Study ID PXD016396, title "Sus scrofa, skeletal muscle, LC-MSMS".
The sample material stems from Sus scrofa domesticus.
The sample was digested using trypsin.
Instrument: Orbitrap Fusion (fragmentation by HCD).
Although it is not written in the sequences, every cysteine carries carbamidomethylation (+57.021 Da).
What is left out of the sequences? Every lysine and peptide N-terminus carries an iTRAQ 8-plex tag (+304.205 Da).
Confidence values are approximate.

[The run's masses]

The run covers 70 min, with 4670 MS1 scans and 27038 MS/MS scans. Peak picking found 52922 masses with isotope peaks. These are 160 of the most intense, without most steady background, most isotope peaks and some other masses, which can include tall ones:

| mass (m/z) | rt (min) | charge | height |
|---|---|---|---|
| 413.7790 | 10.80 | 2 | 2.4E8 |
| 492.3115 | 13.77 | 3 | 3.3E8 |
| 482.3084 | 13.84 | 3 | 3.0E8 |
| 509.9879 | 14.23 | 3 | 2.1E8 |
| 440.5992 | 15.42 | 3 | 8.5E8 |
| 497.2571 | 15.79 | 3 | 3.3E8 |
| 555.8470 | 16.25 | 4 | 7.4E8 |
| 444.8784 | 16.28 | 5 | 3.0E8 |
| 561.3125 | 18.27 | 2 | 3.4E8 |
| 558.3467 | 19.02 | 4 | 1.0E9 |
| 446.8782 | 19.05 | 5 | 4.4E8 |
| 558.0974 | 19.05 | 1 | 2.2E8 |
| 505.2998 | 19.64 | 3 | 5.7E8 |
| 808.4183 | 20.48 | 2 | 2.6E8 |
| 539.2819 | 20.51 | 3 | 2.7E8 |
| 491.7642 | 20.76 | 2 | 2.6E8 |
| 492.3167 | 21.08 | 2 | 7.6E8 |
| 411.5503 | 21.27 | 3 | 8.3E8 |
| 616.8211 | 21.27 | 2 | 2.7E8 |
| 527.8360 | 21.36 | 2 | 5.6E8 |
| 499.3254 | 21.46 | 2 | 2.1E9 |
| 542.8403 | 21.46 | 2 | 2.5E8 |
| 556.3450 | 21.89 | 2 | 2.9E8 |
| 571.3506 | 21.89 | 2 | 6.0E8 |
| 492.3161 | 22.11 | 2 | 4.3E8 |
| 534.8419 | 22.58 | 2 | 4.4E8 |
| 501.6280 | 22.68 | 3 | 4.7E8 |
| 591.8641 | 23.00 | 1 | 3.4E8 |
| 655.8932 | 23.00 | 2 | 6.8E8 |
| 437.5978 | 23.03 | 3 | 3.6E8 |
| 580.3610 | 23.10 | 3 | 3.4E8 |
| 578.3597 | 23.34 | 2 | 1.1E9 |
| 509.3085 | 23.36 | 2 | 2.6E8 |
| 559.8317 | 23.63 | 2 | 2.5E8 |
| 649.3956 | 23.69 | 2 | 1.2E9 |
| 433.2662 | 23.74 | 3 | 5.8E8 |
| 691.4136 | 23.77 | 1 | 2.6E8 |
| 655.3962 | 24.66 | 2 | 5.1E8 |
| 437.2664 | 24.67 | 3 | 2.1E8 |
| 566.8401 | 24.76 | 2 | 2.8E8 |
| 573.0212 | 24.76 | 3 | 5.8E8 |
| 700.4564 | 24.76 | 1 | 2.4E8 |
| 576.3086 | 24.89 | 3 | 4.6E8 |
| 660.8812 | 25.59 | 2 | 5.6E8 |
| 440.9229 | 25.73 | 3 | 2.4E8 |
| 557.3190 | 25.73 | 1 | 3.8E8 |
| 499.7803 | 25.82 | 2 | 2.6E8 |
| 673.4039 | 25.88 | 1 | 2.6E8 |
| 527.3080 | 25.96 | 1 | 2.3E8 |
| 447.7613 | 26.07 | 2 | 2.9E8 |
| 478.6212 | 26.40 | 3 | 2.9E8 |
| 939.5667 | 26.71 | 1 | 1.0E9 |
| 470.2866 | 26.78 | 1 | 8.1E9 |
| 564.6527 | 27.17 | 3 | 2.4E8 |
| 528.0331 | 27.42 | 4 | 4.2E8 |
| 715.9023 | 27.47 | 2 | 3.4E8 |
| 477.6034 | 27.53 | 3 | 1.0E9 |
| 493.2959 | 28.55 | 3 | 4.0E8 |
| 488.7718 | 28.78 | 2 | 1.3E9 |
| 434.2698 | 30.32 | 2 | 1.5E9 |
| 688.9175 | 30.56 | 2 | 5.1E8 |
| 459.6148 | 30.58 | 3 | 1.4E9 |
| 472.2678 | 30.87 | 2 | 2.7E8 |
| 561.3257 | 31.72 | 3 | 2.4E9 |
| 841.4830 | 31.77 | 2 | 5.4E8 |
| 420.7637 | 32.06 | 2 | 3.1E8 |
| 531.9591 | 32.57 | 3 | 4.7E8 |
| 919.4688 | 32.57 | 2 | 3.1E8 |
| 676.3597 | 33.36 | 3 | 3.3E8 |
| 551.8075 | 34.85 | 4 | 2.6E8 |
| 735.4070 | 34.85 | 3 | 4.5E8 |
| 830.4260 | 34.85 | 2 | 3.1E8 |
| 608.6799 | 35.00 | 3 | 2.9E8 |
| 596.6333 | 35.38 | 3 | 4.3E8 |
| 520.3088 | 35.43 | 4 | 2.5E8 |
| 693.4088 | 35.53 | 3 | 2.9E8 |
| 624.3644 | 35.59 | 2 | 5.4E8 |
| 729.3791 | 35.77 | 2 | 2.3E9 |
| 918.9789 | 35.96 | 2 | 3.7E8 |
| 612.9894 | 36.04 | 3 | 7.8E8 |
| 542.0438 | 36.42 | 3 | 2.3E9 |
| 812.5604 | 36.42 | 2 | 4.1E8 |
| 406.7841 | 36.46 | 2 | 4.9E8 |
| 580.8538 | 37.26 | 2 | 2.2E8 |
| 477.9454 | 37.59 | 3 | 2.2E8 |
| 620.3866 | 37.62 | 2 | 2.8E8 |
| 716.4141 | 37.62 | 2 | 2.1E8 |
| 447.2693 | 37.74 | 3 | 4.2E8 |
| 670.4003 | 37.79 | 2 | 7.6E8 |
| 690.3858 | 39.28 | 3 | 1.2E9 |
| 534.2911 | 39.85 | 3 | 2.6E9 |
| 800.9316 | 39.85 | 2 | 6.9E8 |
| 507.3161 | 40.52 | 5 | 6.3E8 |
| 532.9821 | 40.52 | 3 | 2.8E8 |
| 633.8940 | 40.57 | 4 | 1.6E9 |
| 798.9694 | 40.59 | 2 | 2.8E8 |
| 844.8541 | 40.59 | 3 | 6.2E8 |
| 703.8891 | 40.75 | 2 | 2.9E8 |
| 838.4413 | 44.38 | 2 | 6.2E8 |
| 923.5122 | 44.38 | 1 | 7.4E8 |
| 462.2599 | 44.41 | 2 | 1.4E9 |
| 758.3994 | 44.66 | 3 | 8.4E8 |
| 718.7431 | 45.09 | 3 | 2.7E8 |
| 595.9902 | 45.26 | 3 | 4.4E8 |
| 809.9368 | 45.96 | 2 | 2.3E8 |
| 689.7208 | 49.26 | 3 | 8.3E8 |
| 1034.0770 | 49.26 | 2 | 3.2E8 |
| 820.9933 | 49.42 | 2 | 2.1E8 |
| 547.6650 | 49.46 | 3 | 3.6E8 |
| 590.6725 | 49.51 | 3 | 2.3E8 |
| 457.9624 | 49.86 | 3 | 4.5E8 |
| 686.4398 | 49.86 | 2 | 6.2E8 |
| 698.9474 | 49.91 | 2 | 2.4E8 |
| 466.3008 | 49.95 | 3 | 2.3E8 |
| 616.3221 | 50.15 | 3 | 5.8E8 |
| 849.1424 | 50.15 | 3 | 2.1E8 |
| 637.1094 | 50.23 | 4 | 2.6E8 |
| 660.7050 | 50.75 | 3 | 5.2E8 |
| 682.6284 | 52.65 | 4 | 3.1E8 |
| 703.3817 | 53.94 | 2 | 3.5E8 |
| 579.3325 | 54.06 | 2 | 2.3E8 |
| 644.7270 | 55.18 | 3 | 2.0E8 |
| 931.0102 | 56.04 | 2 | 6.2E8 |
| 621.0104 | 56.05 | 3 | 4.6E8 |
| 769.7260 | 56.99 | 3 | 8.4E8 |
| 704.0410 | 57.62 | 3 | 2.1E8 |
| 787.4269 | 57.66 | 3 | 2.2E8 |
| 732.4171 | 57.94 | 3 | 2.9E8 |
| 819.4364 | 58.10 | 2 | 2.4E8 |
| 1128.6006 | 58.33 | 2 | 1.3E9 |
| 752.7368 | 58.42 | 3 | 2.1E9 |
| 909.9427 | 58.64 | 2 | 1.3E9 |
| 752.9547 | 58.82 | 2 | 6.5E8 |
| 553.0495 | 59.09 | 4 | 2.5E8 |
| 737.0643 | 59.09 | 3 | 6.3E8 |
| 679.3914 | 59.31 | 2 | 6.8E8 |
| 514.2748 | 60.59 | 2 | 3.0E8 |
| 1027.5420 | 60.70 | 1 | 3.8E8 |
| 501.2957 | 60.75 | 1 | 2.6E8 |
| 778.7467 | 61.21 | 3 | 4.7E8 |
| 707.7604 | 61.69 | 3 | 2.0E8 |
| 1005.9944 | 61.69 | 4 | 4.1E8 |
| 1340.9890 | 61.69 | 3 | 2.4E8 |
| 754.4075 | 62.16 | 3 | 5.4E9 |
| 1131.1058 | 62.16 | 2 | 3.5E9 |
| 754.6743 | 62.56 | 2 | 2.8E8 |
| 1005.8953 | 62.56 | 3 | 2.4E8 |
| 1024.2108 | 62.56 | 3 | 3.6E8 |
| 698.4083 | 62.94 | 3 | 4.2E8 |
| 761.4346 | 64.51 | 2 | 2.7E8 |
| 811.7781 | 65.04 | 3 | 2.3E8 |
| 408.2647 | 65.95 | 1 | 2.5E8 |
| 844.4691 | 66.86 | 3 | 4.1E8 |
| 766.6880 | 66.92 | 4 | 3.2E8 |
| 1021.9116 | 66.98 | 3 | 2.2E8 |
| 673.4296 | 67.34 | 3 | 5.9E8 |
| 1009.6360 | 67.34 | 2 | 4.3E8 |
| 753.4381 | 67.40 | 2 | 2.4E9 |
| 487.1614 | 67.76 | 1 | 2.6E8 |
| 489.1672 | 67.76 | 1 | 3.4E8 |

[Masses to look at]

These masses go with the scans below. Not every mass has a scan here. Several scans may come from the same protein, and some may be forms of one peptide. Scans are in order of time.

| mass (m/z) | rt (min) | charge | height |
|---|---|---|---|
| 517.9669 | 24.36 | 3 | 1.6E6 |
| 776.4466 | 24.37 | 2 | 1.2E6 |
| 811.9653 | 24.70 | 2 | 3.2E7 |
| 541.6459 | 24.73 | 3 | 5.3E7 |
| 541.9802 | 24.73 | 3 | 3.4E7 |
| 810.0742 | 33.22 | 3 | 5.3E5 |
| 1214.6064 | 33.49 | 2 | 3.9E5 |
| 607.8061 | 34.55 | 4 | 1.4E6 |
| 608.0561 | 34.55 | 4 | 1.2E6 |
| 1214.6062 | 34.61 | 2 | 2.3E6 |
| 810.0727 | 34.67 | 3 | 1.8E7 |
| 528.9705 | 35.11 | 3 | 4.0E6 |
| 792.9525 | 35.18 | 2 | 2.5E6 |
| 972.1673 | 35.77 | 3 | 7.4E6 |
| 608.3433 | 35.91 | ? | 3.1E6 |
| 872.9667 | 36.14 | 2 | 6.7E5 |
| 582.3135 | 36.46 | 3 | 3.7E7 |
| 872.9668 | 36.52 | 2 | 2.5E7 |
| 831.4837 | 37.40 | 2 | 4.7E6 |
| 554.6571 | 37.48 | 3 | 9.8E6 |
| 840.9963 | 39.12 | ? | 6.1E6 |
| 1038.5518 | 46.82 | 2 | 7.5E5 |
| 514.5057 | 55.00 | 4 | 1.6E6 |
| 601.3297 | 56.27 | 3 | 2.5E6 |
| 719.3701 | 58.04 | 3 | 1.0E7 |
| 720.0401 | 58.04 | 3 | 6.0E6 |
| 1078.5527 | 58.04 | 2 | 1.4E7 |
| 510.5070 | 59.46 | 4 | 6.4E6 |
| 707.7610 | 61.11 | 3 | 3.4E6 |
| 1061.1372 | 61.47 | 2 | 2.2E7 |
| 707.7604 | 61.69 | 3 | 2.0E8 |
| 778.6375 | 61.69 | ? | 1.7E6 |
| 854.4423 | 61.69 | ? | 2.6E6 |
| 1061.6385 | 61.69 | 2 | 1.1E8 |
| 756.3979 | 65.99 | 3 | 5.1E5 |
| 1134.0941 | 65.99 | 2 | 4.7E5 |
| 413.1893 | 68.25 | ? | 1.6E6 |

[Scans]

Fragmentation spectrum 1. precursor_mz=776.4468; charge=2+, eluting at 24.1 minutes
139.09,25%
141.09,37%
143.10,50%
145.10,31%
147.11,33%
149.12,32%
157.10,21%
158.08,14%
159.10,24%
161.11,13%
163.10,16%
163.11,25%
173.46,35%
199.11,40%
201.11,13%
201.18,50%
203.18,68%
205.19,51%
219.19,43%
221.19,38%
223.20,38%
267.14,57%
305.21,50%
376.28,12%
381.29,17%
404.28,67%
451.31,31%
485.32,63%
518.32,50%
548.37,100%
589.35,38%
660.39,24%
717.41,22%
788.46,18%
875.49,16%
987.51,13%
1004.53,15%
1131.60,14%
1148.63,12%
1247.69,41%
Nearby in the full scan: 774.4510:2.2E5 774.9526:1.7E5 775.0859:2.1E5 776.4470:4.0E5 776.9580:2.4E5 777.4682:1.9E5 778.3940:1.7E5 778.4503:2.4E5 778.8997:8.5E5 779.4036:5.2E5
Peptide matches:
#1 VNAAGASEPK (firm, 99%)
Interpreted peaks: 548.37: y2; 404.28: b1; 305.21: tag ion; 518.32: b2; 589.35: b3; 451.31: y1; 660.39: b4; 717.41: b5; 788.46: b6; 875.49: b7; 1004.53: b8; 1131.60: y9-NH3; 987.51: b8-NH3; 1148.63: y9; 376.28: a1

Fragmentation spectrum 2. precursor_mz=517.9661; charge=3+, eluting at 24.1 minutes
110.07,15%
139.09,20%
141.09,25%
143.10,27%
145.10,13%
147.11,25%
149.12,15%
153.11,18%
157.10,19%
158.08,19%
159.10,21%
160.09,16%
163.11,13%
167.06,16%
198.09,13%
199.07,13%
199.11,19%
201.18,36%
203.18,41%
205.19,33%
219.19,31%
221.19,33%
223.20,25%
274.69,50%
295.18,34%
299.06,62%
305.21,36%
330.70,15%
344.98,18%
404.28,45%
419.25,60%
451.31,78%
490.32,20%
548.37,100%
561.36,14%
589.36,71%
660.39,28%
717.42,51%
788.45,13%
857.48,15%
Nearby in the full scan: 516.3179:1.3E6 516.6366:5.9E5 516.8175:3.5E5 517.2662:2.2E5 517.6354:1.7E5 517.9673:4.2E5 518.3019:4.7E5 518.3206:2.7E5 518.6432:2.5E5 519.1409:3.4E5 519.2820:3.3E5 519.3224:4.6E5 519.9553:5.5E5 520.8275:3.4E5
Same neutral mass as scan 1, at another charge and at about the same time. Shared peaks include scan 1's b1, b3, b4, b5, b6, y1 and y2.
Peptide matches:
#1 VNAAGASEPK (firm, 99%)
Interpreted peaks: 548.37: y2; 451.31: y1; 589.36: b3; 717.42: b5; 274.69: y2^2; 404.28: b1; 660.39: b4; 490.32: a2; 857.48: b7-H2O; 561.36: a3; 788.45: b6

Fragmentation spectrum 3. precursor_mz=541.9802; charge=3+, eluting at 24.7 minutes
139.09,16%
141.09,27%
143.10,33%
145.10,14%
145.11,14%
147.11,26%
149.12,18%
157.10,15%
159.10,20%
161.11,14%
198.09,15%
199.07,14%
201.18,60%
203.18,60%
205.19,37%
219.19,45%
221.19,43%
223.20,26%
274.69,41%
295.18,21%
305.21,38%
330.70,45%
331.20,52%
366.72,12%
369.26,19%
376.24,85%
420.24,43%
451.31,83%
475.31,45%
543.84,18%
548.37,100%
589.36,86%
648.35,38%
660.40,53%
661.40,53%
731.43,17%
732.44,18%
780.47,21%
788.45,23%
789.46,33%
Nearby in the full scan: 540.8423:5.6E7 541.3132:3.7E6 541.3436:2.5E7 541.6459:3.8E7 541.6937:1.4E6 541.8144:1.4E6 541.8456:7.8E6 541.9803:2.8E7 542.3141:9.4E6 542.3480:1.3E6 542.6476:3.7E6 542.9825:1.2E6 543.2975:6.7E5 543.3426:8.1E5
Peptide matches:
#1 AVNAAGASEPK picked at isotope +1 (firm, 99%)
Interpreted peaks: 548.37: y2; 589.36: b3; 376.24: b1; 451.31: y1; 661.40: b4+i; 660.40: b4; 475.31: b2; 274.69: y2^2; 305.21: tag ion; 789.46: b6+i; 788.45: b6; 732.44: b5+i; 731.43: b5

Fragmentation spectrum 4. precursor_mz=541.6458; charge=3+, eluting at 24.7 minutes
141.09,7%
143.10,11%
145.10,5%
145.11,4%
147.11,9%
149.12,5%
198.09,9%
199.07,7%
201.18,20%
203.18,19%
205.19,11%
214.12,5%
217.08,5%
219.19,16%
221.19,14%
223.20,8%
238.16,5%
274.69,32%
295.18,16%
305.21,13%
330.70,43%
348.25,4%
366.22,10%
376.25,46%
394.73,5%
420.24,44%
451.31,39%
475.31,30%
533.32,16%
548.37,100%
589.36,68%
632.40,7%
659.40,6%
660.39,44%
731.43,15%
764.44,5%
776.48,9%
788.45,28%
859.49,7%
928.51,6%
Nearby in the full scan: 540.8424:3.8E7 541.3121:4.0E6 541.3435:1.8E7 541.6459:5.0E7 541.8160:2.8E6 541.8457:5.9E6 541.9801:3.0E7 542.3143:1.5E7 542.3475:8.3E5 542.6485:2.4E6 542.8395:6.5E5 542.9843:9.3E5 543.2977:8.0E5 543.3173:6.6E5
Relative to scan 1, the neutral mass is about 71.04 Da heavier. Recurring here: that scan's y1 and y2. Shifted by that mass: that scan's b1 to 475.31 (b2 here), b2 to 589.36 (b3 here), b3 to 660.39 (b4 here), b4 to 731.43 (b5 here), b5 to 788.45 (b6 here).
Peptide matches:
#1 AVNAAGASEPK (firm, 99%)
Interpreted peaks: 548.37: y2; 589.36: b3; 376.25: b1; 660.39: b4; 451.31: y1; 274.69: y2^2; 475.31: b2; 788.45: b6; 731.43: b5; 199.07: internal-SE-H2O; 632.40: a4; 859.49: b7; 928.51: b8-H2O; 659.40: y3-H2O; 214.12: internal-VN; 764.44: y4; 217.08: internal-SE; 348.25: a1

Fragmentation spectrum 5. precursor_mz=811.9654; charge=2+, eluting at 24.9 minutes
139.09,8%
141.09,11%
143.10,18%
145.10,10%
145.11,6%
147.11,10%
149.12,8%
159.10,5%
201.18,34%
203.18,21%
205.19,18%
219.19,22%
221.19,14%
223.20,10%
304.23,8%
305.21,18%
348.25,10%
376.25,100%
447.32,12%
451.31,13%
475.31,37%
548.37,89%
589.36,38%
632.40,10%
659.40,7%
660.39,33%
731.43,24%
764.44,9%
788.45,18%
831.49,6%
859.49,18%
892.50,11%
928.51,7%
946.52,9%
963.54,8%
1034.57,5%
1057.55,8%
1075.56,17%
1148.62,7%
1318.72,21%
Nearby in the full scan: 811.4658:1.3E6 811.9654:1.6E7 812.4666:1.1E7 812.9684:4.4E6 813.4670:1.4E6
Same neutral mass as scan 4, at another charge and at about the same time. The peaks in common include scan 4's b3, b4, b5, b6, b7, y1, y2 and y4.
Peptide matches:
#1 AVNAAGASEPK (firm, 99%)
Interpreted peaks: 376.25: b1; 548.37: y2; 589.36: b3; 475.31: b2; 660.39: b4; 731.43: b5; 859.49: b7; 788.45: b6; 1075.56: b9; 451.31: y1; 447.32: a2; 892.50: y6; 348.25: a1; 632.40: a4; 946.52: b8; 764.44: y4; 1057.55: b9-H2O; 963.54: y7; 1148.62: y9; 659.40: y3-H2O; 928.51: b8-H2O; 831.49: a7; 1034.57: y8

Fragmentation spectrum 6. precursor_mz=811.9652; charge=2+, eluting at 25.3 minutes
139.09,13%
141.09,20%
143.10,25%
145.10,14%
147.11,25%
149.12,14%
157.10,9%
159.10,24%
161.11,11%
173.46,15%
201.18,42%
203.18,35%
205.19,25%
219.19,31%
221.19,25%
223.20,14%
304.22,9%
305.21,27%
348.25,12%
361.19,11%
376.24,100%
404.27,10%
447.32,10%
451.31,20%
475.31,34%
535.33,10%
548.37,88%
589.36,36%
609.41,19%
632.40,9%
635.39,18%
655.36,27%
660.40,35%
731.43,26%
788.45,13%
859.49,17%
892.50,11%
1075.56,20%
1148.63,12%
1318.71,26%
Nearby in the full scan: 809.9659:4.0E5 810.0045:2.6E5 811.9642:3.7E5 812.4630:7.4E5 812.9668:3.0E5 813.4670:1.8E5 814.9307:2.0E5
Same neutral mass as scan 4, in a different charge state. The peaks in common include scan 4's b2, b3, b4, b5, b6, b7, y1 and y2.
Peptide matches:
#1 AVNAAGASEPK (firm, 99%)
Interpreted peaks: 376.24: b1; 548.37: y2; 589.36: b3; 660.40: b4; 475.31: b2; 731.43: b5; 451.31: y1; 1075.56: b9; 859.49: b7; 788.45: b6; 1148.63: y9; 348.25: a1; 892.50: y6; 447.32: a2; 632.40: a4

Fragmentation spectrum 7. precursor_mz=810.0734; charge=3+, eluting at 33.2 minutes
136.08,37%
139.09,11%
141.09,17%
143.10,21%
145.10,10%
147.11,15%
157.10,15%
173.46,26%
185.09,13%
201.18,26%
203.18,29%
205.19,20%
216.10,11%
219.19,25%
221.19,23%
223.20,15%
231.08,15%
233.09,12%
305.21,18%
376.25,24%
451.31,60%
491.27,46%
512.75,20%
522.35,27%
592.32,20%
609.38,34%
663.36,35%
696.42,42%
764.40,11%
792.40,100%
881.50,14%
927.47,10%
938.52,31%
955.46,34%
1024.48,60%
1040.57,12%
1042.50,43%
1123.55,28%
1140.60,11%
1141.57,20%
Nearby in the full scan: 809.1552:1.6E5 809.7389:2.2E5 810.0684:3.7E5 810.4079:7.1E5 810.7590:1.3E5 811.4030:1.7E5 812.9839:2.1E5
Peptide matches:
#1 ADTAEYSVM[Oxidation]TTGGQSSAK (firm, 99%)
Interpreted peaks: 792.40: b5; 451.31: y1; 1024.48: b7-H2O; 491.27: b2; 1042.50: b7; 696.42: y4; 136.08: Imm-Y; 663.36: b4; 609.38: y3; 955.46: b6; 938.52: y7; 1123.55: b8-H2O; 522.35: y2; 376.25: b1; 1141.57: b8; 592.32: b3; 881.50: y6; 764.40: a5; 1140.60: y9; 216.10: internal-QS; 927.47: a6

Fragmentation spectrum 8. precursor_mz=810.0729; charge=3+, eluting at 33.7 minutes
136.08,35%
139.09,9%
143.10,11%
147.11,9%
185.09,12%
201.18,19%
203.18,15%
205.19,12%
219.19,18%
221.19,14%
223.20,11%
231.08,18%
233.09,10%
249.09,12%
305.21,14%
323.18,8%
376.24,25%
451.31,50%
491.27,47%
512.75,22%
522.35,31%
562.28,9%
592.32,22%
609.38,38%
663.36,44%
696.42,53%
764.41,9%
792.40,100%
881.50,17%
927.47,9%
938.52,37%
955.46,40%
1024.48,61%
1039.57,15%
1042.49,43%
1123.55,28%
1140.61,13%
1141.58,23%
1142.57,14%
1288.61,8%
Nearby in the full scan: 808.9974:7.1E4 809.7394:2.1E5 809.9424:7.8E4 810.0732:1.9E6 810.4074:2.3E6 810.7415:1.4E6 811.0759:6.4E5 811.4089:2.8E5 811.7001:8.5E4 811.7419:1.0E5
Same precursor as scan 7 and at about the same time. Shared peaks include scan 7's b8, y1, y2, y3, y4, y6, y7 and y9.
Peptide matches:
#1 ADTAEYSVM[Oxidation]TTGGQSSAK (firm, 99%)
Interpreted peaks: 792.40: b5; 1024.48: b7-H2O; 696.42: y4; 451.31: y1; 491.27: b2; 663.36: b4; 1042.49: b7; 955.46: b6; 609.38: y3; 938.52: y7; 136.08: Imm-Y; 522.35: y2; 1123.55: b8-H2O; 376.24: b1; 1141.58: b8; 592.32: b3; 231.08: internal-M[Oxidation]T-H2O; 881.50: y6; 1039.57: y8; 1140.61: y9; 249.09: internal-M[Oxidation]T; 764.41: a5; 927.47: a6; 1288.61: b9

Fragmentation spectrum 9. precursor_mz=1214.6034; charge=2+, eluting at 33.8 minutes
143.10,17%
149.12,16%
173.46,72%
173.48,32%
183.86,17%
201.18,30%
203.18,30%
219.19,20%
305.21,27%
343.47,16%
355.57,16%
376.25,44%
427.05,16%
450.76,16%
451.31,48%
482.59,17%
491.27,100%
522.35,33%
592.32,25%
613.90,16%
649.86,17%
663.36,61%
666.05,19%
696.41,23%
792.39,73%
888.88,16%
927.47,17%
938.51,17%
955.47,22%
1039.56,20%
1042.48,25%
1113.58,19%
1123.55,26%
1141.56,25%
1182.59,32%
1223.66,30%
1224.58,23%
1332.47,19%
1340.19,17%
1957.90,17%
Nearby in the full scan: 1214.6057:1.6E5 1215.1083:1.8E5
The same neutral mass as scan 8, at another charge and at about the same time. Recurring here: scan 8's b6, b7, b8, y1, y2, y4, y7 and y8.
Peptide matches:
#1 ADTAEYSVM[Oxidation]TTGGQSSAK (firm, 99%)
Interpreted peaks: 491.27: b2; 792.39: b5; 663.36: b4; 451.31: y1; 376.25: b1; 522.35: y2; 305.21: tag ion; 1123.55: b8-H2O; 592.32: b3; 1042.48: b7; 1141.56: b8; 696.41: y4; 955.47: b6; 1039.56: y8; 927.47: a6; 938.51: y7

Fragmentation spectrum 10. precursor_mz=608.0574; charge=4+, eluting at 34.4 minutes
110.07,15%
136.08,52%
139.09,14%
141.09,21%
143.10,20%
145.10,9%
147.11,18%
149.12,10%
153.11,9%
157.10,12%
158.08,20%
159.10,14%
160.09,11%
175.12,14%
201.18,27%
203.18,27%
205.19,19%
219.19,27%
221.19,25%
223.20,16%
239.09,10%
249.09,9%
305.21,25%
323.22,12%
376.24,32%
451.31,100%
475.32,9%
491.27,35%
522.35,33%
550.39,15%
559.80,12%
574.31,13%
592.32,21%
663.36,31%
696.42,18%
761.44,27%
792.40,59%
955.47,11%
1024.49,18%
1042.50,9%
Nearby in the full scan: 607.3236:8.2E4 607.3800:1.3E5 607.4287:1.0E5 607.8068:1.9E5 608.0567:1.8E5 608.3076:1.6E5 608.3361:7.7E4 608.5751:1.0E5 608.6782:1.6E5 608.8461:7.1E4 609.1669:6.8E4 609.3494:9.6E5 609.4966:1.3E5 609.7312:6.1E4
Peptide matches:
#1 ADTAEYSVM[Oxidation]TTGGQSSAK picked at isotope +1 (firm, 98%)
Interpreted peaks: 451.31: y1; 792.40: b5; 136.08: Imm-Y; 491.27: b2; 522.35: y2; 376.24: b1; 663.36: b4; 305.21: tag ion; 592.32: b3; 696.42: y4; 1024.49: b7-H2O; 574.31: b3-H2O; 955.47: b6; 249.09: internal-M[Oxidation]T; 1042.50: b7

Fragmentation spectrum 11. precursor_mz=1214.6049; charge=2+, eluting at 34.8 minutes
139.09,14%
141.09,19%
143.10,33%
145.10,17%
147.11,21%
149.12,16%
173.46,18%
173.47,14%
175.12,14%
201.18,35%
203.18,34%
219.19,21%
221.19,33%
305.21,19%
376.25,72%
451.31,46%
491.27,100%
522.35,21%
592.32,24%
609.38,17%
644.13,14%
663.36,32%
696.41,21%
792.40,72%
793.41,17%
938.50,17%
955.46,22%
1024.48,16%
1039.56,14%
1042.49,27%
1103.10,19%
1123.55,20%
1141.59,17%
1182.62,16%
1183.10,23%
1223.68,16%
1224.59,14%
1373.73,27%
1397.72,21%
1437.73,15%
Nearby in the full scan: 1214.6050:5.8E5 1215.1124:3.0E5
The same neutral mass as scan 8, at another charge. Shared peaks include scan 8's b5, b6, b7, y1, y2, y3, y4 and y8.
Peptide matches:
#1 ADTAEYSVM[Oxidation]TTGGQSSAK (firm, 99%)
Interpreted peaks: 491.27: b2; 376.25: b1; 792.40: b5; 451.31: y1; 663.36: b4; 1042.49: b7; 592.32: b3; 955.46: b6; 522.35: y2; 696.41: y4; 1123.55: b8-H2O; 305.21: tag ion; 609.38: y3; 1024.48: b7-H2O; 1039.56: y8; 1224.59: b9-CH4SO

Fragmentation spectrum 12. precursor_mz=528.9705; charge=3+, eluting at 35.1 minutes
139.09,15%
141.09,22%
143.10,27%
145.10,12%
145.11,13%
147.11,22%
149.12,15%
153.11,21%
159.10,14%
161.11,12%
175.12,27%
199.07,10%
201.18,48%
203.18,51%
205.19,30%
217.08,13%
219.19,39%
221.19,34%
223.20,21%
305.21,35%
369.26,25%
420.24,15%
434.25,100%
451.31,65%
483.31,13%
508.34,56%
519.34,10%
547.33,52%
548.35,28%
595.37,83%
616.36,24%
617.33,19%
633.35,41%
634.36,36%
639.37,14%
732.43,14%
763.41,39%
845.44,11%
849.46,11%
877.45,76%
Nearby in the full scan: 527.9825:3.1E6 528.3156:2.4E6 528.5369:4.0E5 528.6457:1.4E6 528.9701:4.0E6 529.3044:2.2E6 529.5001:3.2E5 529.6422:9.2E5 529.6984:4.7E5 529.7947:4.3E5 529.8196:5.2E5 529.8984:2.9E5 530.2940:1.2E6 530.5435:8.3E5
Peptide matches:
#1 EISENISGK (firm, 99%)
Interpreted peaks: 434.25: b1; 595.37: y3; 877.45: b5; 451.31: y1; 508.34: y2; 547.33: b2; 763.41: b4; 634.36: b3; 305.21: tag ion; 616.36: b3-H2O; 849.46: a5; 519.34: a2

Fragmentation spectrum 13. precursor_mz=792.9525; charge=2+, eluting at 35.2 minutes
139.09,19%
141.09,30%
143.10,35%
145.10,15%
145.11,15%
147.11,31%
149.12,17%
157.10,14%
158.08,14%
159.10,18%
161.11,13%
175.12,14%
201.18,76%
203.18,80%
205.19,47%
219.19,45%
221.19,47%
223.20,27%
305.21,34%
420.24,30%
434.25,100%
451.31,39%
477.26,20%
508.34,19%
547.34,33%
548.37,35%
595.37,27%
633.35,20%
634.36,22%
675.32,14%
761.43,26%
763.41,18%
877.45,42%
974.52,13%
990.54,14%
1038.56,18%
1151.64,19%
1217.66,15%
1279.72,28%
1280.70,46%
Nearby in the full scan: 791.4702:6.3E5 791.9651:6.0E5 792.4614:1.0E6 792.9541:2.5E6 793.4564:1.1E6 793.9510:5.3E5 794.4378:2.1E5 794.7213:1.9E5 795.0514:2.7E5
Same neutral mass as scan 12, in a different charge state and at about the same time. Shared peaks include scan 12's b1, b2, b3, b4, b5, y1, y2 and y3.
Peptide matches:
#1 EISENISGK (firm, 99%)
Interpreted peaks: 434.25: b1; 877.45: b5; 451.31: y1; 547.34: b2; 595.37: y3; 634.36: b3; 508.34: y2; 1151.64: y8; 763.41: b4; 1038.56: y7; 990.54: b6

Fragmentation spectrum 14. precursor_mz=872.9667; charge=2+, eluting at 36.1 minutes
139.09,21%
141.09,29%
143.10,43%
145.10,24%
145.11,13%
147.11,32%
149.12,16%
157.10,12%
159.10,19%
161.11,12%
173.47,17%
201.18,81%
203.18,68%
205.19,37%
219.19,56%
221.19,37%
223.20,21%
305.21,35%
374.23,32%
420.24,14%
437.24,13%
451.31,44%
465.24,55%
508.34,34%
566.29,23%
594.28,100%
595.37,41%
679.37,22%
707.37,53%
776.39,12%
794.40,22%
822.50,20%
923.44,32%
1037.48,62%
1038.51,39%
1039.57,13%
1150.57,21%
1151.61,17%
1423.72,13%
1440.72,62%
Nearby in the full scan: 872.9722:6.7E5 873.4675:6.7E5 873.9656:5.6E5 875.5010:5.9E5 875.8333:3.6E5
Relative to scan 13, this peptide measures about 160.03 Da heavier. The peaks in common include that scan's y1, y2 and y3. Shifted by that mass: scan 13's b1 to 594.28 (b2 here), b2 to 707.37 (b3 here), b3 to 794.40 (b4 here), b4 to 923.44 (b5 here), b5 to 1037.48 (b6 here).
Peptide matches:
#1 CEISENISGK (firm, 99%)
Interpreted peaks: 594.28: b2; 1037.48: b6; 465.24: b1; 707.37: b3; 451.31: y1; 595.37: y3; 508.34: y2; 923.44: b5; 566.29: a2; 794.40: b4; 679.37: a3; 1150.57: b7; 822.50: y5; 437.24: a1; 776.39: b4-H2O

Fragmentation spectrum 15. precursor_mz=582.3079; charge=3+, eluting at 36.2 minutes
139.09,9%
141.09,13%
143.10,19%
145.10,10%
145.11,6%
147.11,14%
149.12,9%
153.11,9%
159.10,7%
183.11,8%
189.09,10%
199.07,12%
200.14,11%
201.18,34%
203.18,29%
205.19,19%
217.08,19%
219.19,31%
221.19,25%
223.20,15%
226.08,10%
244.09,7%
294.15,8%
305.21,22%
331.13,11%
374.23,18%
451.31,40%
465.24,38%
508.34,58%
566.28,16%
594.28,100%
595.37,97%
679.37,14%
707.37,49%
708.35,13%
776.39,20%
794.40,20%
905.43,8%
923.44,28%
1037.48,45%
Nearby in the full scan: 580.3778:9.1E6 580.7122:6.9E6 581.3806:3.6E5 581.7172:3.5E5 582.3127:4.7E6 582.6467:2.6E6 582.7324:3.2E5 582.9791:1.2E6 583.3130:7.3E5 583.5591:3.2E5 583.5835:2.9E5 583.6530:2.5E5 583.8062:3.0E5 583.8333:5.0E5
The same neutral mass as scan 14, in a different charge state and at about the same time. Shared peaks include that scan's b2, b3, b4, b5, b6, y1, y2 and y3.
Peptide matches:
#1 CEISENISGK (good, 90%)
Interpreted peaks: 594.28: b2; 595.37: y3; 508.34: y2; 707.37: b3; 1037.48: b6; 451.31: y1; 465.24: b1; 923.44: b5; 776.39: b4-H2O; 794.40: b4; 217.08: internal-SE; 566.28: a2; 679.37: a3; 199.07: internal-SE-H2O; 331.13: internal-SEN; 226.08: internal-EN-H2O; 189.09: internal-SE-CO; 905.43: b5-H2O; 244.09: internal-EN

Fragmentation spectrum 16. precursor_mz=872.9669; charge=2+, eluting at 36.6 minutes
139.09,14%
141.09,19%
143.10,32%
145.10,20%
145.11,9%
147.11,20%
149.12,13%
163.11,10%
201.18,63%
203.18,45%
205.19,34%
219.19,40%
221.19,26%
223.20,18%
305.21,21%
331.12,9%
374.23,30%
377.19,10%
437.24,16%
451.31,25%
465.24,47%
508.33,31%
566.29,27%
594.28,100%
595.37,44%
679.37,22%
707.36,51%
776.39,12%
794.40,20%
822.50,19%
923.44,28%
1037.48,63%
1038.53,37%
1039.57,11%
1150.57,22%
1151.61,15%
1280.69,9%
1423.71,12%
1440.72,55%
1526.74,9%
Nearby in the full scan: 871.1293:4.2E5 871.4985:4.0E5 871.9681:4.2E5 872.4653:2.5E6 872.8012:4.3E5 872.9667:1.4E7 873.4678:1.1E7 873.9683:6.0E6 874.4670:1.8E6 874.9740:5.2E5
The same precursor as scan 14 and at about the same time. The peaks in common include scan 14's b4, b5, b6, b7, y1, y2, y3 and y5.
Peptide matches:
#1 CEISENISGK (firm, 99%)
Interpreted peaks: 594.28: b2; 1037.48: b6; 707.36: b3; 465.24: b1; 595.37: y3; 508.33: y2; 923.44: b5; 566.29: a2; 451.31: y1; 679.37: a3; 1150.57: b7; 794.40: b4; 822.50: y5; 437.24: a1; 776.39: b4-H2O; 331.12: internal-SEN; 1280.69: y9

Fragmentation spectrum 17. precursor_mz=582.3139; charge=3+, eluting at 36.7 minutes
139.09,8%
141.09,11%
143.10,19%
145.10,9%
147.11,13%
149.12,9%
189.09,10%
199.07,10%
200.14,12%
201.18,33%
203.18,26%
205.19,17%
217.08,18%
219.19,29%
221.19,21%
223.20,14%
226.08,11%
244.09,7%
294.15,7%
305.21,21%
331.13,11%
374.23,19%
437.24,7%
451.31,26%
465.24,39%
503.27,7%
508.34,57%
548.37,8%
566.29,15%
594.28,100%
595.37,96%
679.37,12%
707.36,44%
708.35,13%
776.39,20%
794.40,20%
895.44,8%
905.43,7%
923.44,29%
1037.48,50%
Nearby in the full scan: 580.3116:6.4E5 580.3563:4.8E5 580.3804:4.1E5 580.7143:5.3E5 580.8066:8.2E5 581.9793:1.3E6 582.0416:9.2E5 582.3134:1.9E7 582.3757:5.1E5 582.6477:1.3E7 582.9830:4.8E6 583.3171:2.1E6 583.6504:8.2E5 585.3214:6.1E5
The same neutral mass as scan 16, at another charge and at about the same time. Shared peaks include scan 16's b2, b3, b4, b5, b6, y1, y2 and y3.
Peptide matches:
#1 CEISENISGK (firm, 99%)
Interpreted peaks: 594.28: b2; 595.37: y3; 508.34: y2; 1037.48: b6; 707.36: b3; 465.24: b1; 923.44: b5; 451.31: y1; 794.40: b4; 776.39: b4-H2O; 217.08: internal-SE; 566.29: a2; 679.37: a3; 226.08: internal-EN-H2O; 331.13: internal-SEN; 189.09: internal-SE-CO; 199.07: internal-SE-H2O; 895.44: a5; 905.43: b5-H2O; 244.09: internal-EN; 437.24: a1

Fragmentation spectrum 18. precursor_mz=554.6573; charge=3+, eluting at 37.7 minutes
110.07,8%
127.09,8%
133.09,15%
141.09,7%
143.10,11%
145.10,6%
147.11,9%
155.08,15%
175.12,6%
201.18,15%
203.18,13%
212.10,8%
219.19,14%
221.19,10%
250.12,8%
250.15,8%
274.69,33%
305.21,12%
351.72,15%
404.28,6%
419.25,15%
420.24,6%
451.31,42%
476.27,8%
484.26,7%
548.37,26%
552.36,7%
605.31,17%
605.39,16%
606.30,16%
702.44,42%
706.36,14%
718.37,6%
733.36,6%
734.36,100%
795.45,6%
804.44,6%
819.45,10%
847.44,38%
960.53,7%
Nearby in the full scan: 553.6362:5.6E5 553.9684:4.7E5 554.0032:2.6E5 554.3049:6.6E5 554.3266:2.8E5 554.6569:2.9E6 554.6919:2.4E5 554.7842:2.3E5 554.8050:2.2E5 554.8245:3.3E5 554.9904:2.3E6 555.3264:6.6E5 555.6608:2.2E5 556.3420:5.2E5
Peptide matches:
#1 NGEEIIPGPK (firm, 99%)
Interpreted peaks: 734.36: b4; 702.44: y4; 451.31: y1; 847.44: b5; 274.69: y2^2; 548.37: y2; 605.31: b3; 605.39: y3; 419.25: b1; 155.08: internal-PG; 351.72: y4^2; 706.36: a4; 819.45: a5; 476.27: b2; 127.09: internal-PG-CO; 960.53: b6

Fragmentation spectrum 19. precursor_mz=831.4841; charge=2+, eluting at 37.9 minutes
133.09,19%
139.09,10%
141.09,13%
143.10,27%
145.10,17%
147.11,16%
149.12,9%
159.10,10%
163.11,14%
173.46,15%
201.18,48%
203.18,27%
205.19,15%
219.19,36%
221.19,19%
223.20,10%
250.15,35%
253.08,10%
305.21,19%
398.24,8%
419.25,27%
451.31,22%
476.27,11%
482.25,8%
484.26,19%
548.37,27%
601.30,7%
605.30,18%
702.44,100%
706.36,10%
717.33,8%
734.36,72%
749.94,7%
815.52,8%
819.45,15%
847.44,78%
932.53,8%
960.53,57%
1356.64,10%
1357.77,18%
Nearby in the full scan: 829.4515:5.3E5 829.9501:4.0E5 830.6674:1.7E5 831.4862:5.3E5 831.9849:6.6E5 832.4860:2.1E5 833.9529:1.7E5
The same neutral mass as scan 18, at another charge and at about the same time. Recurring here: scan 18's b1, b2, b4, b5, b6, y1, y2 and y4.
Peptide matches:
#1 NGEEIIPGPK (firm, 99%)
Interpreted peaks: 702.44: y4; 847.44: b5; 734.36: b4; 960.53: b6; 419.25: b1; 548.37: y2; 451.31: y1; 819.45: a5; 476.27: b2; 932.53: a6; 815.52: y5; 717.33: b4-NH3

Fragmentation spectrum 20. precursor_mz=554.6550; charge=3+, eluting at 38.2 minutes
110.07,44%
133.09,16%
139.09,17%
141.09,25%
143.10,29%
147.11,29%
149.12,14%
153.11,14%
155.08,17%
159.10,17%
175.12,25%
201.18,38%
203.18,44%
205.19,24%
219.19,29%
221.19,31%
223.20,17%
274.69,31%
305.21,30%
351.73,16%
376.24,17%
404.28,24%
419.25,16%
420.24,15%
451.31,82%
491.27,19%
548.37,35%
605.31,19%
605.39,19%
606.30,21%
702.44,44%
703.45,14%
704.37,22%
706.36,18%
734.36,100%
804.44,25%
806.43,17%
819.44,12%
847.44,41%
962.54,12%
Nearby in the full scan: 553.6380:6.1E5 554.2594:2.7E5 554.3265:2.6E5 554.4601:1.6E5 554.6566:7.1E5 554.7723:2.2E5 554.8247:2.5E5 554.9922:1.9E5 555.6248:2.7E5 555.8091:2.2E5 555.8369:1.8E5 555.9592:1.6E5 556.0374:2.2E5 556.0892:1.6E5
Same precursor as scan 18 and at about the same time. Shared peaks include scan 18's b4, b5, y1, y2, y2^2, y3, y4 and y4^2.
Peptide matches:
#1 NGEEIIPGPK (firm, 99%)
Interpreted peaks: 734.36: b4; 451.31: y1; 702.44: y4; 847.44: b5; 548.37: y2; 274.69: y2^2; 605.39: y3; 605.31: b3; 706.36: a4; 351.73: y4^2; 419.25: b1; 819.44: a5

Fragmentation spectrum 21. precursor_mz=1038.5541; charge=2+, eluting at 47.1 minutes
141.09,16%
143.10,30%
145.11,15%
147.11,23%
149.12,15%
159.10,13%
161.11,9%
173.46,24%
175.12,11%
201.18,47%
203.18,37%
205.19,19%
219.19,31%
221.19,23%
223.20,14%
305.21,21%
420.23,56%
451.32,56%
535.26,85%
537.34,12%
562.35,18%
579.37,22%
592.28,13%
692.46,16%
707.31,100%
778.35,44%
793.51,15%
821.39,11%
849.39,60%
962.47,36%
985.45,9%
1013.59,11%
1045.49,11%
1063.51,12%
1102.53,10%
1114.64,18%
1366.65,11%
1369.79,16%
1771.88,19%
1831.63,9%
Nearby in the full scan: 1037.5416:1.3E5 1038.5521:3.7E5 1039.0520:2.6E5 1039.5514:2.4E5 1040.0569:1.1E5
Peptide matches:
#1 DDGN[Deamidated]AAITGYTIQK (firm, 99%)
Interpreted peaks: 707.31: b4; 535.26: b2; 849.39: b6; 451.32: y1; 420.23: b1; 778.35: b5; 962.47: b7; 579.37: y2; 305.21: tag ion; 562.35: y2-NH3; 1114.64: y7; 1369.79: y10; 692.46: y3; 793.51: y4; 592.28: b3; 1063.51: b8; 1045.49: b8-H2O; 1366.65: b11-H2O; 821.39: a6; 1013.59: y6; 1102.53: b9-H2O

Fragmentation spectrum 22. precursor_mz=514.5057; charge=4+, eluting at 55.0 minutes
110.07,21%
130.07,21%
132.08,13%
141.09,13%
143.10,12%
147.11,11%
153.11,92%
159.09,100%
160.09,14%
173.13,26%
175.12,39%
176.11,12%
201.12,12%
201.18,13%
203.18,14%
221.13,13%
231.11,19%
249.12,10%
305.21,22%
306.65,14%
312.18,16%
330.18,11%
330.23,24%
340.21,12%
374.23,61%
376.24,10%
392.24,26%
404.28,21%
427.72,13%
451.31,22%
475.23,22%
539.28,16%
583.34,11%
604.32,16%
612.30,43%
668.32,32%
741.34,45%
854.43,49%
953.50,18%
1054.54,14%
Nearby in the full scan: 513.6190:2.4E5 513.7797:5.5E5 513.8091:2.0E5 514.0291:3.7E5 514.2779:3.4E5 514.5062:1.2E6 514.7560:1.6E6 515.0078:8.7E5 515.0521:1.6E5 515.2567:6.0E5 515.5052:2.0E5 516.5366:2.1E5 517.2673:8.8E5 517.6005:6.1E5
Peptide matches:
#1 SM[Oxidation]EWFTVIEHYHR (firm, 99%)
Interpreted peaks: 159.09: Imm-W; 854.43: y6; 741.34: y5; 612.30: y4; 175.12: y1; 668.32: b3; 173.13: internal-TV-CO; 392.24: b1; 110.07: Imm-H; 231.11: internal-FT-H2O; 953.50: y7; 312.18: y2; 539.28: b2; 1054.54: y8; 306.65: y4^2; 427.72: y6^2; 221.13: internal-FT-CO; 201.12: internal-TV; 249.12: internal-FT

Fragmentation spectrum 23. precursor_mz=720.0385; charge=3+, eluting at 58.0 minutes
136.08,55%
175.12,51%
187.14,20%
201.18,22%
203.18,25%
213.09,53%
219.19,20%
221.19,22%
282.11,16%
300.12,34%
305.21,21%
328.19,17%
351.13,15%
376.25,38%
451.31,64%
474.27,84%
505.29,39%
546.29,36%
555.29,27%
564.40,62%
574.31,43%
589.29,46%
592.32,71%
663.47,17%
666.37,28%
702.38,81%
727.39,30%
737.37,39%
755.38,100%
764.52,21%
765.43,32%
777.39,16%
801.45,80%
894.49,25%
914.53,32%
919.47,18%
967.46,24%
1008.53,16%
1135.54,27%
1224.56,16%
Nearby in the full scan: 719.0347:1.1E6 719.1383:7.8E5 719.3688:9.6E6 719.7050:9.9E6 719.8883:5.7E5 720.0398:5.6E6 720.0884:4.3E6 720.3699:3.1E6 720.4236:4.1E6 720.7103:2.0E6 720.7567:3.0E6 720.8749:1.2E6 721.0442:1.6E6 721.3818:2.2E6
Peptide matches:
#1 AESYPDSSTLVIDVAER picked at isotope +2 (firm, 99%)
Interpreted peaks: 755.38: b4; 474.27: y4; 702.38: y6; 801.45: y7; 592.32: b3; 136.08: Imm-Y; 213.09: internal-PD; 175.12: y1; 589.29: y5; 574.31: b3-H2O; 737.37: b4-H2O; 505.29: b2; 376.25: b1; 300.12: internal-PDS; 914.53: y8; 727.39: a4; 967.46: b6; 328.19: internal-VID; 1224.56: b9-H2O; 282.11: internal-PDS-H2O

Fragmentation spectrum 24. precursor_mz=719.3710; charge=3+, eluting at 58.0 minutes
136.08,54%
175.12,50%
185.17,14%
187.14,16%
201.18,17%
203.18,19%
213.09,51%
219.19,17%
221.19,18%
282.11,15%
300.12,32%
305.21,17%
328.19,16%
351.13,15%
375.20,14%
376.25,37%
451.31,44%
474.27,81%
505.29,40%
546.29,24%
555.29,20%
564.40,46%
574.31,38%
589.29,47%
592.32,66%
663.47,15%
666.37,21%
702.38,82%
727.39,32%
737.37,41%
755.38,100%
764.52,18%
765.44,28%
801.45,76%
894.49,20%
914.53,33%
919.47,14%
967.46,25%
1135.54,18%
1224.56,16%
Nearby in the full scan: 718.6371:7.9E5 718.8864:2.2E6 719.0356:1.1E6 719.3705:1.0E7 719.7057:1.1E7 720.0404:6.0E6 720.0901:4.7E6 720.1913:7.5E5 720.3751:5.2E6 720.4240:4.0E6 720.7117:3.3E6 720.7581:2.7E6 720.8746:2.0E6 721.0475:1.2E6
Peptide matches:
#1 AESYPDSSTLVIDVAER (firm, 99%)
Interpreted peaks: 755.38: b4; 702.38: y6; 474.27: y4; 801.45: y7; 592.32: b3; 136.08: Imm-Y; 213.09: internal-PD; 175.12: y1; 589.29: y5; 737.37: b4-H2O; 505.29: b2; 574.31: b3-H2O; 376.25: b1; 914.53: y8; 727.39: a4; 300.12: internal-PDS; 967.46: b6; 328.19: internal-VID; 1224.56: b9-H2O; 282.11: internal-PDS-H2O; 375.20: y3

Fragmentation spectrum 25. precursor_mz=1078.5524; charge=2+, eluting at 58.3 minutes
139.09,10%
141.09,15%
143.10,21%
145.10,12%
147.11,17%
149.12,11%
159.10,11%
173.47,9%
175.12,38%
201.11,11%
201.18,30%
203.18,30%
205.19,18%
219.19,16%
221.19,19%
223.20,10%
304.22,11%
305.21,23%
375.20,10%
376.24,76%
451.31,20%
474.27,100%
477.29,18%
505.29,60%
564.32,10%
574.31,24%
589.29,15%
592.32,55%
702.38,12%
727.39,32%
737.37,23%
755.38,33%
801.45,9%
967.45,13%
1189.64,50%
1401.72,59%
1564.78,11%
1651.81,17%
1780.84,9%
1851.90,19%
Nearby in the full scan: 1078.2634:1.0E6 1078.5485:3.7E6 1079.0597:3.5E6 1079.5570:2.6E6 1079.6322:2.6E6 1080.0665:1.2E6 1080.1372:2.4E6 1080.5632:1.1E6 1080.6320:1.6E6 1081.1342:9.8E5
The same neutral mass as scan 24, at another charge and at about the same time. The peaks in common include scan 24's b4, b6, y1, y3, y4, y5, y6 and y7.
Peptide matches:
#1 AESYPDSSTLVIDVAER (firm, 99%)
Interpreted peaks: 474.27: y4; 376.24: b1; 505.29: b2; 1401.72: y13; 592.32: b3; 1189.64: y11; 175.12: y1; 755.38: b4; 727.39: a4; 574.31: b3-H2O; 737.37: b4-H2O; 477.29: a2; 1651.81: y15; 589.29: y5; 967.45: b6; 702.38: y6; 1564.78: y14; 564.32: a3; 375.20: y3; 1780.84: y16; 801.45: y7

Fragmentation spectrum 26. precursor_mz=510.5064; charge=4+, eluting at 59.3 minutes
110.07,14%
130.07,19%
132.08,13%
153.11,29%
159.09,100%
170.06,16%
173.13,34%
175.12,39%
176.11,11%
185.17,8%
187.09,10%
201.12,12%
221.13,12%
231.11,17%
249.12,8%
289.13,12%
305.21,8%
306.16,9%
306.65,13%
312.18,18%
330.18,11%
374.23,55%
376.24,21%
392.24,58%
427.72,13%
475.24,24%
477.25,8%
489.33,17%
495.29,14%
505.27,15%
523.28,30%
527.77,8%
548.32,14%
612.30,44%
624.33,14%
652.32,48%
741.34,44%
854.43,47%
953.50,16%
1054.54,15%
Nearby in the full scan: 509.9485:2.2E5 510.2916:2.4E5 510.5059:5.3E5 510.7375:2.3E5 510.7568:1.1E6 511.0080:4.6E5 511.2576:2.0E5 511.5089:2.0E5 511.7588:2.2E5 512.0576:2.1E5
Compared with scan 22, this peptide measures about 16.00 Da lighter. The peaks in common include that scan's y2, y4, y4^2, y5, y6, y6^2, y7 and y8. Shifted by that mass: that scan's b2 to 523.28, b3 to 652.32.
Peptide matches:
#1 SMEWFTVIEHYHR (firm, 99%)
Interpreted peaks: 159.09: Imm-W; 652.32: b3; 854.43: y6; 612.30: y4; 741.34: y5; 175.12: y1; 173.13: internal-TV-CO; 523.28: b2; 475.24: y3; 312.18: y2; 231.11: internal-FT-H2O; 953.50: y7; 505.27: b2-H2O; 1054.54: y8; 495.29: a2; 624.33: a3; 110.07: Imm-H; 427.72: y6^2; 306.65: y4^2; 201.12: internal-TV; 221.13: internal-FT-CO; 249.12: internal-FT; 477.25: y7^2; 527.77: y8^2

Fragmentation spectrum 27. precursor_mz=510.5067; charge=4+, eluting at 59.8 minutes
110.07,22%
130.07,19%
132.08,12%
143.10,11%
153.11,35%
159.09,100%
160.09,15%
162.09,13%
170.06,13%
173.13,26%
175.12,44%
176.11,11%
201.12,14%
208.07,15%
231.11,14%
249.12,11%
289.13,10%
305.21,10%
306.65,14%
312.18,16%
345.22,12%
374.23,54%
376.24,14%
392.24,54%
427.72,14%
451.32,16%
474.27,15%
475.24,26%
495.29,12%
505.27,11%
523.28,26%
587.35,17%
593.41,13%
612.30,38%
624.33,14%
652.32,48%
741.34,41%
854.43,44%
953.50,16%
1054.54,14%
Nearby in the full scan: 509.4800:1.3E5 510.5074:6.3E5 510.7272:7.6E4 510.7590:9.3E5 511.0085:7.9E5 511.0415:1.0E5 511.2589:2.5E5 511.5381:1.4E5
The same precursor as scan 26. Recurring here: that scan's y3, y4, y4^2, y5, y6, y6^2, y7 and y8.
Peptide matches:
#1 SMEWFTVIEHYHR (firm, 99%)
Interpreted peaks: 159.09: Imm-W; 392.24: b1; 652.32: b3; 854.43: y6; 175.12: y1; 741.34: y5; 612.30: y4; 475.24: y3; 173.13: internal-TV-CO; 523.28: b2; 110.07: Imm-H; 953.50: y7; 312.18: y2; 1054.54: y8; 231.11: internal-FT-H2O; 427.72: y6^2; 624.33: a3; 201.12: internal-TV; 306.65: y4^2; 495.29: a2; 505.27: b2-H2O; 249.12: internal-FT

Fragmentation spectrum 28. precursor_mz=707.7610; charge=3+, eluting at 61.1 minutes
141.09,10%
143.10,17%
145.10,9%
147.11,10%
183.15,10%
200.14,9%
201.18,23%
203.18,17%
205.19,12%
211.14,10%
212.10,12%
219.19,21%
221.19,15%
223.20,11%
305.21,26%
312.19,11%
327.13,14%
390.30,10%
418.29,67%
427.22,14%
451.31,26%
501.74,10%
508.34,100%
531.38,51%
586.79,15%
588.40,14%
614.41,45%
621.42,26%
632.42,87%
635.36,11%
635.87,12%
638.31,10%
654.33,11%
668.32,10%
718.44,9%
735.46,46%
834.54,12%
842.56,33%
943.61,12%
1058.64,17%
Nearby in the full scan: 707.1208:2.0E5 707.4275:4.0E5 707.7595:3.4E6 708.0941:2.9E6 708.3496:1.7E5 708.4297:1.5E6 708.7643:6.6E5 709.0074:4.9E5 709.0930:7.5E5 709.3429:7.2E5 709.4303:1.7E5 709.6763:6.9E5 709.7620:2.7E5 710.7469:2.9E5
Peptide matches:
#1 ILTPLTDQTVNLGK (firm, 99%)
Interpreted peaks: 508.34: y2; 632.42: b3; 418.29: b1; 531.38: b2; 735.46: y4; 614.41: b3-H2O; 842.56: b5; 621.42: y3; 451.31: y1; 1058.64: b7; 834.54: y5; 943.61: b6; 312.19: internal-LTP; 183.15: internal-PL-CO; 390.30: a1; 211.14: internal-PL; 718.44: y4-NH3

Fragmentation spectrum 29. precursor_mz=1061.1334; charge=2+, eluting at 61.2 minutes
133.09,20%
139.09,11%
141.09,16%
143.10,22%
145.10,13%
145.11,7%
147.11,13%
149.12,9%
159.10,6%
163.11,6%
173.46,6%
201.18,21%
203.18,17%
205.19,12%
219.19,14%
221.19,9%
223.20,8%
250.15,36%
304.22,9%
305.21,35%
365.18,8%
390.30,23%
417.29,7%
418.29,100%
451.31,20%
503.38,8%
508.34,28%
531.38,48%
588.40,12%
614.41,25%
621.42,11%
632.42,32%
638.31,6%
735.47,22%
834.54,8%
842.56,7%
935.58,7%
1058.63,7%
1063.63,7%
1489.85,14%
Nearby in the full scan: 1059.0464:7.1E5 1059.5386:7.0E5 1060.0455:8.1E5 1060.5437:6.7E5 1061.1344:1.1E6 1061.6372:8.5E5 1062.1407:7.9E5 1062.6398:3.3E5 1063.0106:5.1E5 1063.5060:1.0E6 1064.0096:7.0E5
Same neutral mass as scan 28, at another charge and at about the same time. Recurring here: that scan's b2, b3, b5, b7, y1, y2, y3 and y4.
Peptide matches:
#1 ILTPLTDQTVNLGK (firm, 99%)
Interpreted peaks: 418.29: b1; 531.38: b2; 632.42: b3; 508.34: y2; 614.41: b3-H2O; 390.30: a1; 735.47: y4; 451.31: y1; 1489.85: y11; 621.42: y3; 503.38: a2; 1058.63: b7; 842.56: b5; 935.58: y6; 1063.63: y7

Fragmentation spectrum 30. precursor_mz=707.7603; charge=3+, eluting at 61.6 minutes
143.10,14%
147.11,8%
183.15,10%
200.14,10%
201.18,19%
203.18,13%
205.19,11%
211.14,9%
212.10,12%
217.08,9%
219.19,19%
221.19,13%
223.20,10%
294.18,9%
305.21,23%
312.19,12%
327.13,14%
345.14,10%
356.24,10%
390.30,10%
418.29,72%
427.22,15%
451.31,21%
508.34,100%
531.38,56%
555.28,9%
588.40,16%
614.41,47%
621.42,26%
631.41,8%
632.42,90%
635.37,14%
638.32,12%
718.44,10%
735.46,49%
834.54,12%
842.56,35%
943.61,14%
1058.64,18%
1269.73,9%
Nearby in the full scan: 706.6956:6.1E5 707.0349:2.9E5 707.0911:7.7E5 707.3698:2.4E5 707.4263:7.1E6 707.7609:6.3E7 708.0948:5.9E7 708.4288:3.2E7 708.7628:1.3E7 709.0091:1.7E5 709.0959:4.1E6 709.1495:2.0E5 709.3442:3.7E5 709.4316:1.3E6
The same precursor as scan 28. The peaks in common include scan 28's b5, b6, b7, y1, y2, y3, y4 and y5.
Peptide matches:
#1 ILTPLTDQTVNLGK (firm, 99%)
Interpreted peaks: 508.34: y2; 632.42: b3; 418.29: b1; 531.38: b2; 735.46: y4; 614.41: b3-H2O; 842.56: b5; 621.42: y3; 451.31: y1; 1058.64: b7; 327.13: internal-TDQ-H2O; 943.61: b6; 834.54: y5; 312.19: internal-LTP; 718.44: y4-NH3; 390.30: a1; 345.14: internal-TDQ; 183.15: internal-PL-CO; 211.14: internal-PL; 217.08: internal-TD; 294.18: internal-LTP-H2O; 1269.73: b9-H2O

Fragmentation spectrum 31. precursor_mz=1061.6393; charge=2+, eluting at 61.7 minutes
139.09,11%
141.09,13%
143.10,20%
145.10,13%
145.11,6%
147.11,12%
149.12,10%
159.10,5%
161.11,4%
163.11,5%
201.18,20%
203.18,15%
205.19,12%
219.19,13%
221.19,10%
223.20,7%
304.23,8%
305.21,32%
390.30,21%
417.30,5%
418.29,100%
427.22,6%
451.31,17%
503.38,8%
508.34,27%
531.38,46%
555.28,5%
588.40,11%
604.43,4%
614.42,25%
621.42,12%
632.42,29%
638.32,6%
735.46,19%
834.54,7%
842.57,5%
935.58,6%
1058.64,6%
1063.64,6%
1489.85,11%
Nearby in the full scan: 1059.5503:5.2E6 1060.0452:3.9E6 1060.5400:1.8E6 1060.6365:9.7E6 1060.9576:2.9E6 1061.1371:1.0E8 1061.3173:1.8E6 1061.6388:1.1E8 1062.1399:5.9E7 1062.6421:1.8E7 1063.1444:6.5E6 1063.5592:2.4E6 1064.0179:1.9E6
Peptide matches:
#1 ILTPLTDQTVNLGK picked at isotope +1 (firm, 99%)
Interpreted peaks: 418.29: b1; 531.38: b2; 632.42: b3; 508.34: y2; 614.42: b3-H2O; 390.30: a1; 735.46: y4; 451.31: y1; 621.42: y3; 1489.85: y11; 503.38: a2; 834.54: y5; 1063.64: y7; 1058.64: b7; 935.58: y6; 842.57: b5; 555.28: internal-PLTDQ; 604.43: a3

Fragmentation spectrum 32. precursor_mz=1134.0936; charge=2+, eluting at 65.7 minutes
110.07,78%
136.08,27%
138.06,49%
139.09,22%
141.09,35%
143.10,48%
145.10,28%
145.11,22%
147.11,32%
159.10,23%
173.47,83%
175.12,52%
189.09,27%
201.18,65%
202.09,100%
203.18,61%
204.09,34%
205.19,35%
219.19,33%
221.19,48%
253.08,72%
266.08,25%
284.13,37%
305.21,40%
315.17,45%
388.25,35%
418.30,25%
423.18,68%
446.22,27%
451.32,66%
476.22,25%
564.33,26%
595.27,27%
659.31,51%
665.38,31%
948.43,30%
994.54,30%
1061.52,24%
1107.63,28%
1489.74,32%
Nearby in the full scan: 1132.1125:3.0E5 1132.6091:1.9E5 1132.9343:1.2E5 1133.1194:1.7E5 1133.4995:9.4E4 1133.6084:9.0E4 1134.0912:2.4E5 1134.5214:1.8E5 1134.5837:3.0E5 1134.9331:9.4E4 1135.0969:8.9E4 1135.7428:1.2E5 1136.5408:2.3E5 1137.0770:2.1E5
Peptide matches:
#1 TSATISELVIGNEYYFR (firm, 99%)
Interpreted peaks: 175.12: y1; 1489.74: y12; 665.38: b4; 948.43: y7; 994.54: b7; 1107.63: b8; 136.08: Imm-Y; 564.33: b3; 1061.52: y8

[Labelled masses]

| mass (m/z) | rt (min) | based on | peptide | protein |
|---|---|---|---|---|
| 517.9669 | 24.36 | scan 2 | VNAAGASEPK | Myosin-binding protein C, slow-type (A0A480SD24) |
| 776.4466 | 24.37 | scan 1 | VNAAGASEPK | Myosin-binding protein C, slow-type (A0A480SD24) |
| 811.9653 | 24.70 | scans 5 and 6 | AVNAAGASEPK | Myosin-binding protein C, slow-type (A0A480SD24) |
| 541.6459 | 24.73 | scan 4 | AVNAAGASEPK | Myosin-binding protein C, slow-type (A0A480SD24) |
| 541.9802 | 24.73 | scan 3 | AVNAAGASEPK picked at isotope +1 | Myosin-binding protein C, slow-type (A0A480SD24) |
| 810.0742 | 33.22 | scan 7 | ADTAEYSVM[Oxidation]TTGGQSSAK | Myosin-binding protein C, slow-type (A0A480SD24) |
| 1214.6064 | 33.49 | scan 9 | ADTAEYSVM[Oxidation]TTGGQSSAK | Myosin-binding protein C, slow-type (A0A480SD24) |
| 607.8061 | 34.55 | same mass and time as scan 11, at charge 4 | ADTAEYSVM[Oxidation]TTGGQSSAK | Myosin-binding protein C, slow-type (A0A480SD24) |
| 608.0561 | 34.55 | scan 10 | ADTAEYSVM[Oxidation]TTGGQSSAK picked at isotope +1 | Myosin-binding protein C, slow-type (A0A480SD24) |
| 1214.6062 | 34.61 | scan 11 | ADTAEYSVM[Oxidation]TTGGQSSAK | Myosin-binding protein C, slow-type (A0A480SD24) |
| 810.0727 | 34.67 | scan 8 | ADTAEYSVM[Oxidation]TTGGQSSAK | Myosin-binding protein C, slow-type (A0A480SD24) |
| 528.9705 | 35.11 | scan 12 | EISENISGK | Myosin-binding protein C, slow-type (A0A480SD24) |
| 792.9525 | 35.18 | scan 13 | EISENISGK | Myosin-binding protein C, slow-type (A0A480SD24) |
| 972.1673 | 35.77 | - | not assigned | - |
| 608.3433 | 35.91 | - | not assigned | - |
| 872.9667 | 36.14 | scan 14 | CEISENISGK | Myosin-binding protein C, slow-type (A0A480SD24) |
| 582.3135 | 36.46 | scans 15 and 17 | CEISENISGK | Myosin-binding protein C, slow-type (A0A480SD24) |
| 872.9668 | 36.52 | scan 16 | CEISENISGK | Myosin-binding protein C, slow-type (A0A480SD24) |
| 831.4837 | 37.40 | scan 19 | NGEEIIPGPK | Myosin-binding protein C, slow-type (A0A480SD24) |
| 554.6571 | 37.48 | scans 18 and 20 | NGEEIIPGPK | Myosin-binding protein C, slow-type (A0A480SD24) |
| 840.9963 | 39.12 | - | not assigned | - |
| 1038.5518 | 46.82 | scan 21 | DDGN[Deamidated]AAITGYTIQK | Myosin-binding protein C, slow-type (A0A480SD24) |
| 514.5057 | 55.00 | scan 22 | SM[Oxidation]EWFTVIEHYHR | Myosin-binding protein C, slow-type (A0A480SD24) |
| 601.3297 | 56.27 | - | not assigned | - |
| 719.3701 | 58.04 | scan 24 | AESYPDSSTLVIDVAER | Myosin-binding protein C, slow-type (A0A480SD24) |
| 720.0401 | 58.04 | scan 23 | AESYPDSSTLVIDVAER picked at isotope +2 | Myosin-binding protein C, slow-type (A0A480SD24) |
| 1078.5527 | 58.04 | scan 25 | AESYPDSSTLVIDVAER | Myosin-binding protein C, slow-type (A0A480SD24) |
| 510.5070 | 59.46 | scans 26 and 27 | SMEWFTVIEHYHR | Myosin-binding protein C, slow-type (A0A480SD24) |
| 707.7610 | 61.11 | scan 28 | ILTPLTDQTVNLGK | Myosin-binding protein C, slow-type (A0A480SD24) |
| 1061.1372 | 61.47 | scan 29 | ILTPLTDQTVNLGK | Myosin-binding protein C, slow-type (A0A480SD24) |
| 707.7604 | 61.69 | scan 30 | ILTPLTDQTVNLGK | Myosin-binding protein C, slow-type (A0A480SD24) |
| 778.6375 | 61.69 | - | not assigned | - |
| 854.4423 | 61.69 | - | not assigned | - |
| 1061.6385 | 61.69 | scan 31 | ILTPLTDQTVNLGK picked at isotope +1 | Myosin-binding protein C, slow-type (A0A480SD24) |
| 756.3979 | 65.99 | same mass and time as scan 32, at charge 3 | TSATISELVIGNEYYFR | Myosin-binding protein C, slow-type (A0A480SD24) |
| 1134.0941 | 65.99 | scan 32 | TSATISELVIGNEYYFR | Myosin-binding protein C, slow-type (A0A480SD24) |
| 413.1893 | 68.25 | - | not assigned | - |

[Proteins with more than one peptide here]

- Scans 1, 2, 3, 4, 5, 6, 7, 8, 9, 10, 11, 12, 13, 14, 15, 16, 17, 18, 19, 20, 21, 22, 23, 24, 25, 26, 27, 28, 29, 30, 31 and 32: 11 peptides of Myosin-binding protein C, slow-type (A0A480SD24). These scans cover residues 404-413, 435-452, 462-475, 481-490, 602-618, 821-831, 966-979 and 984-1013 of its 1150 residues.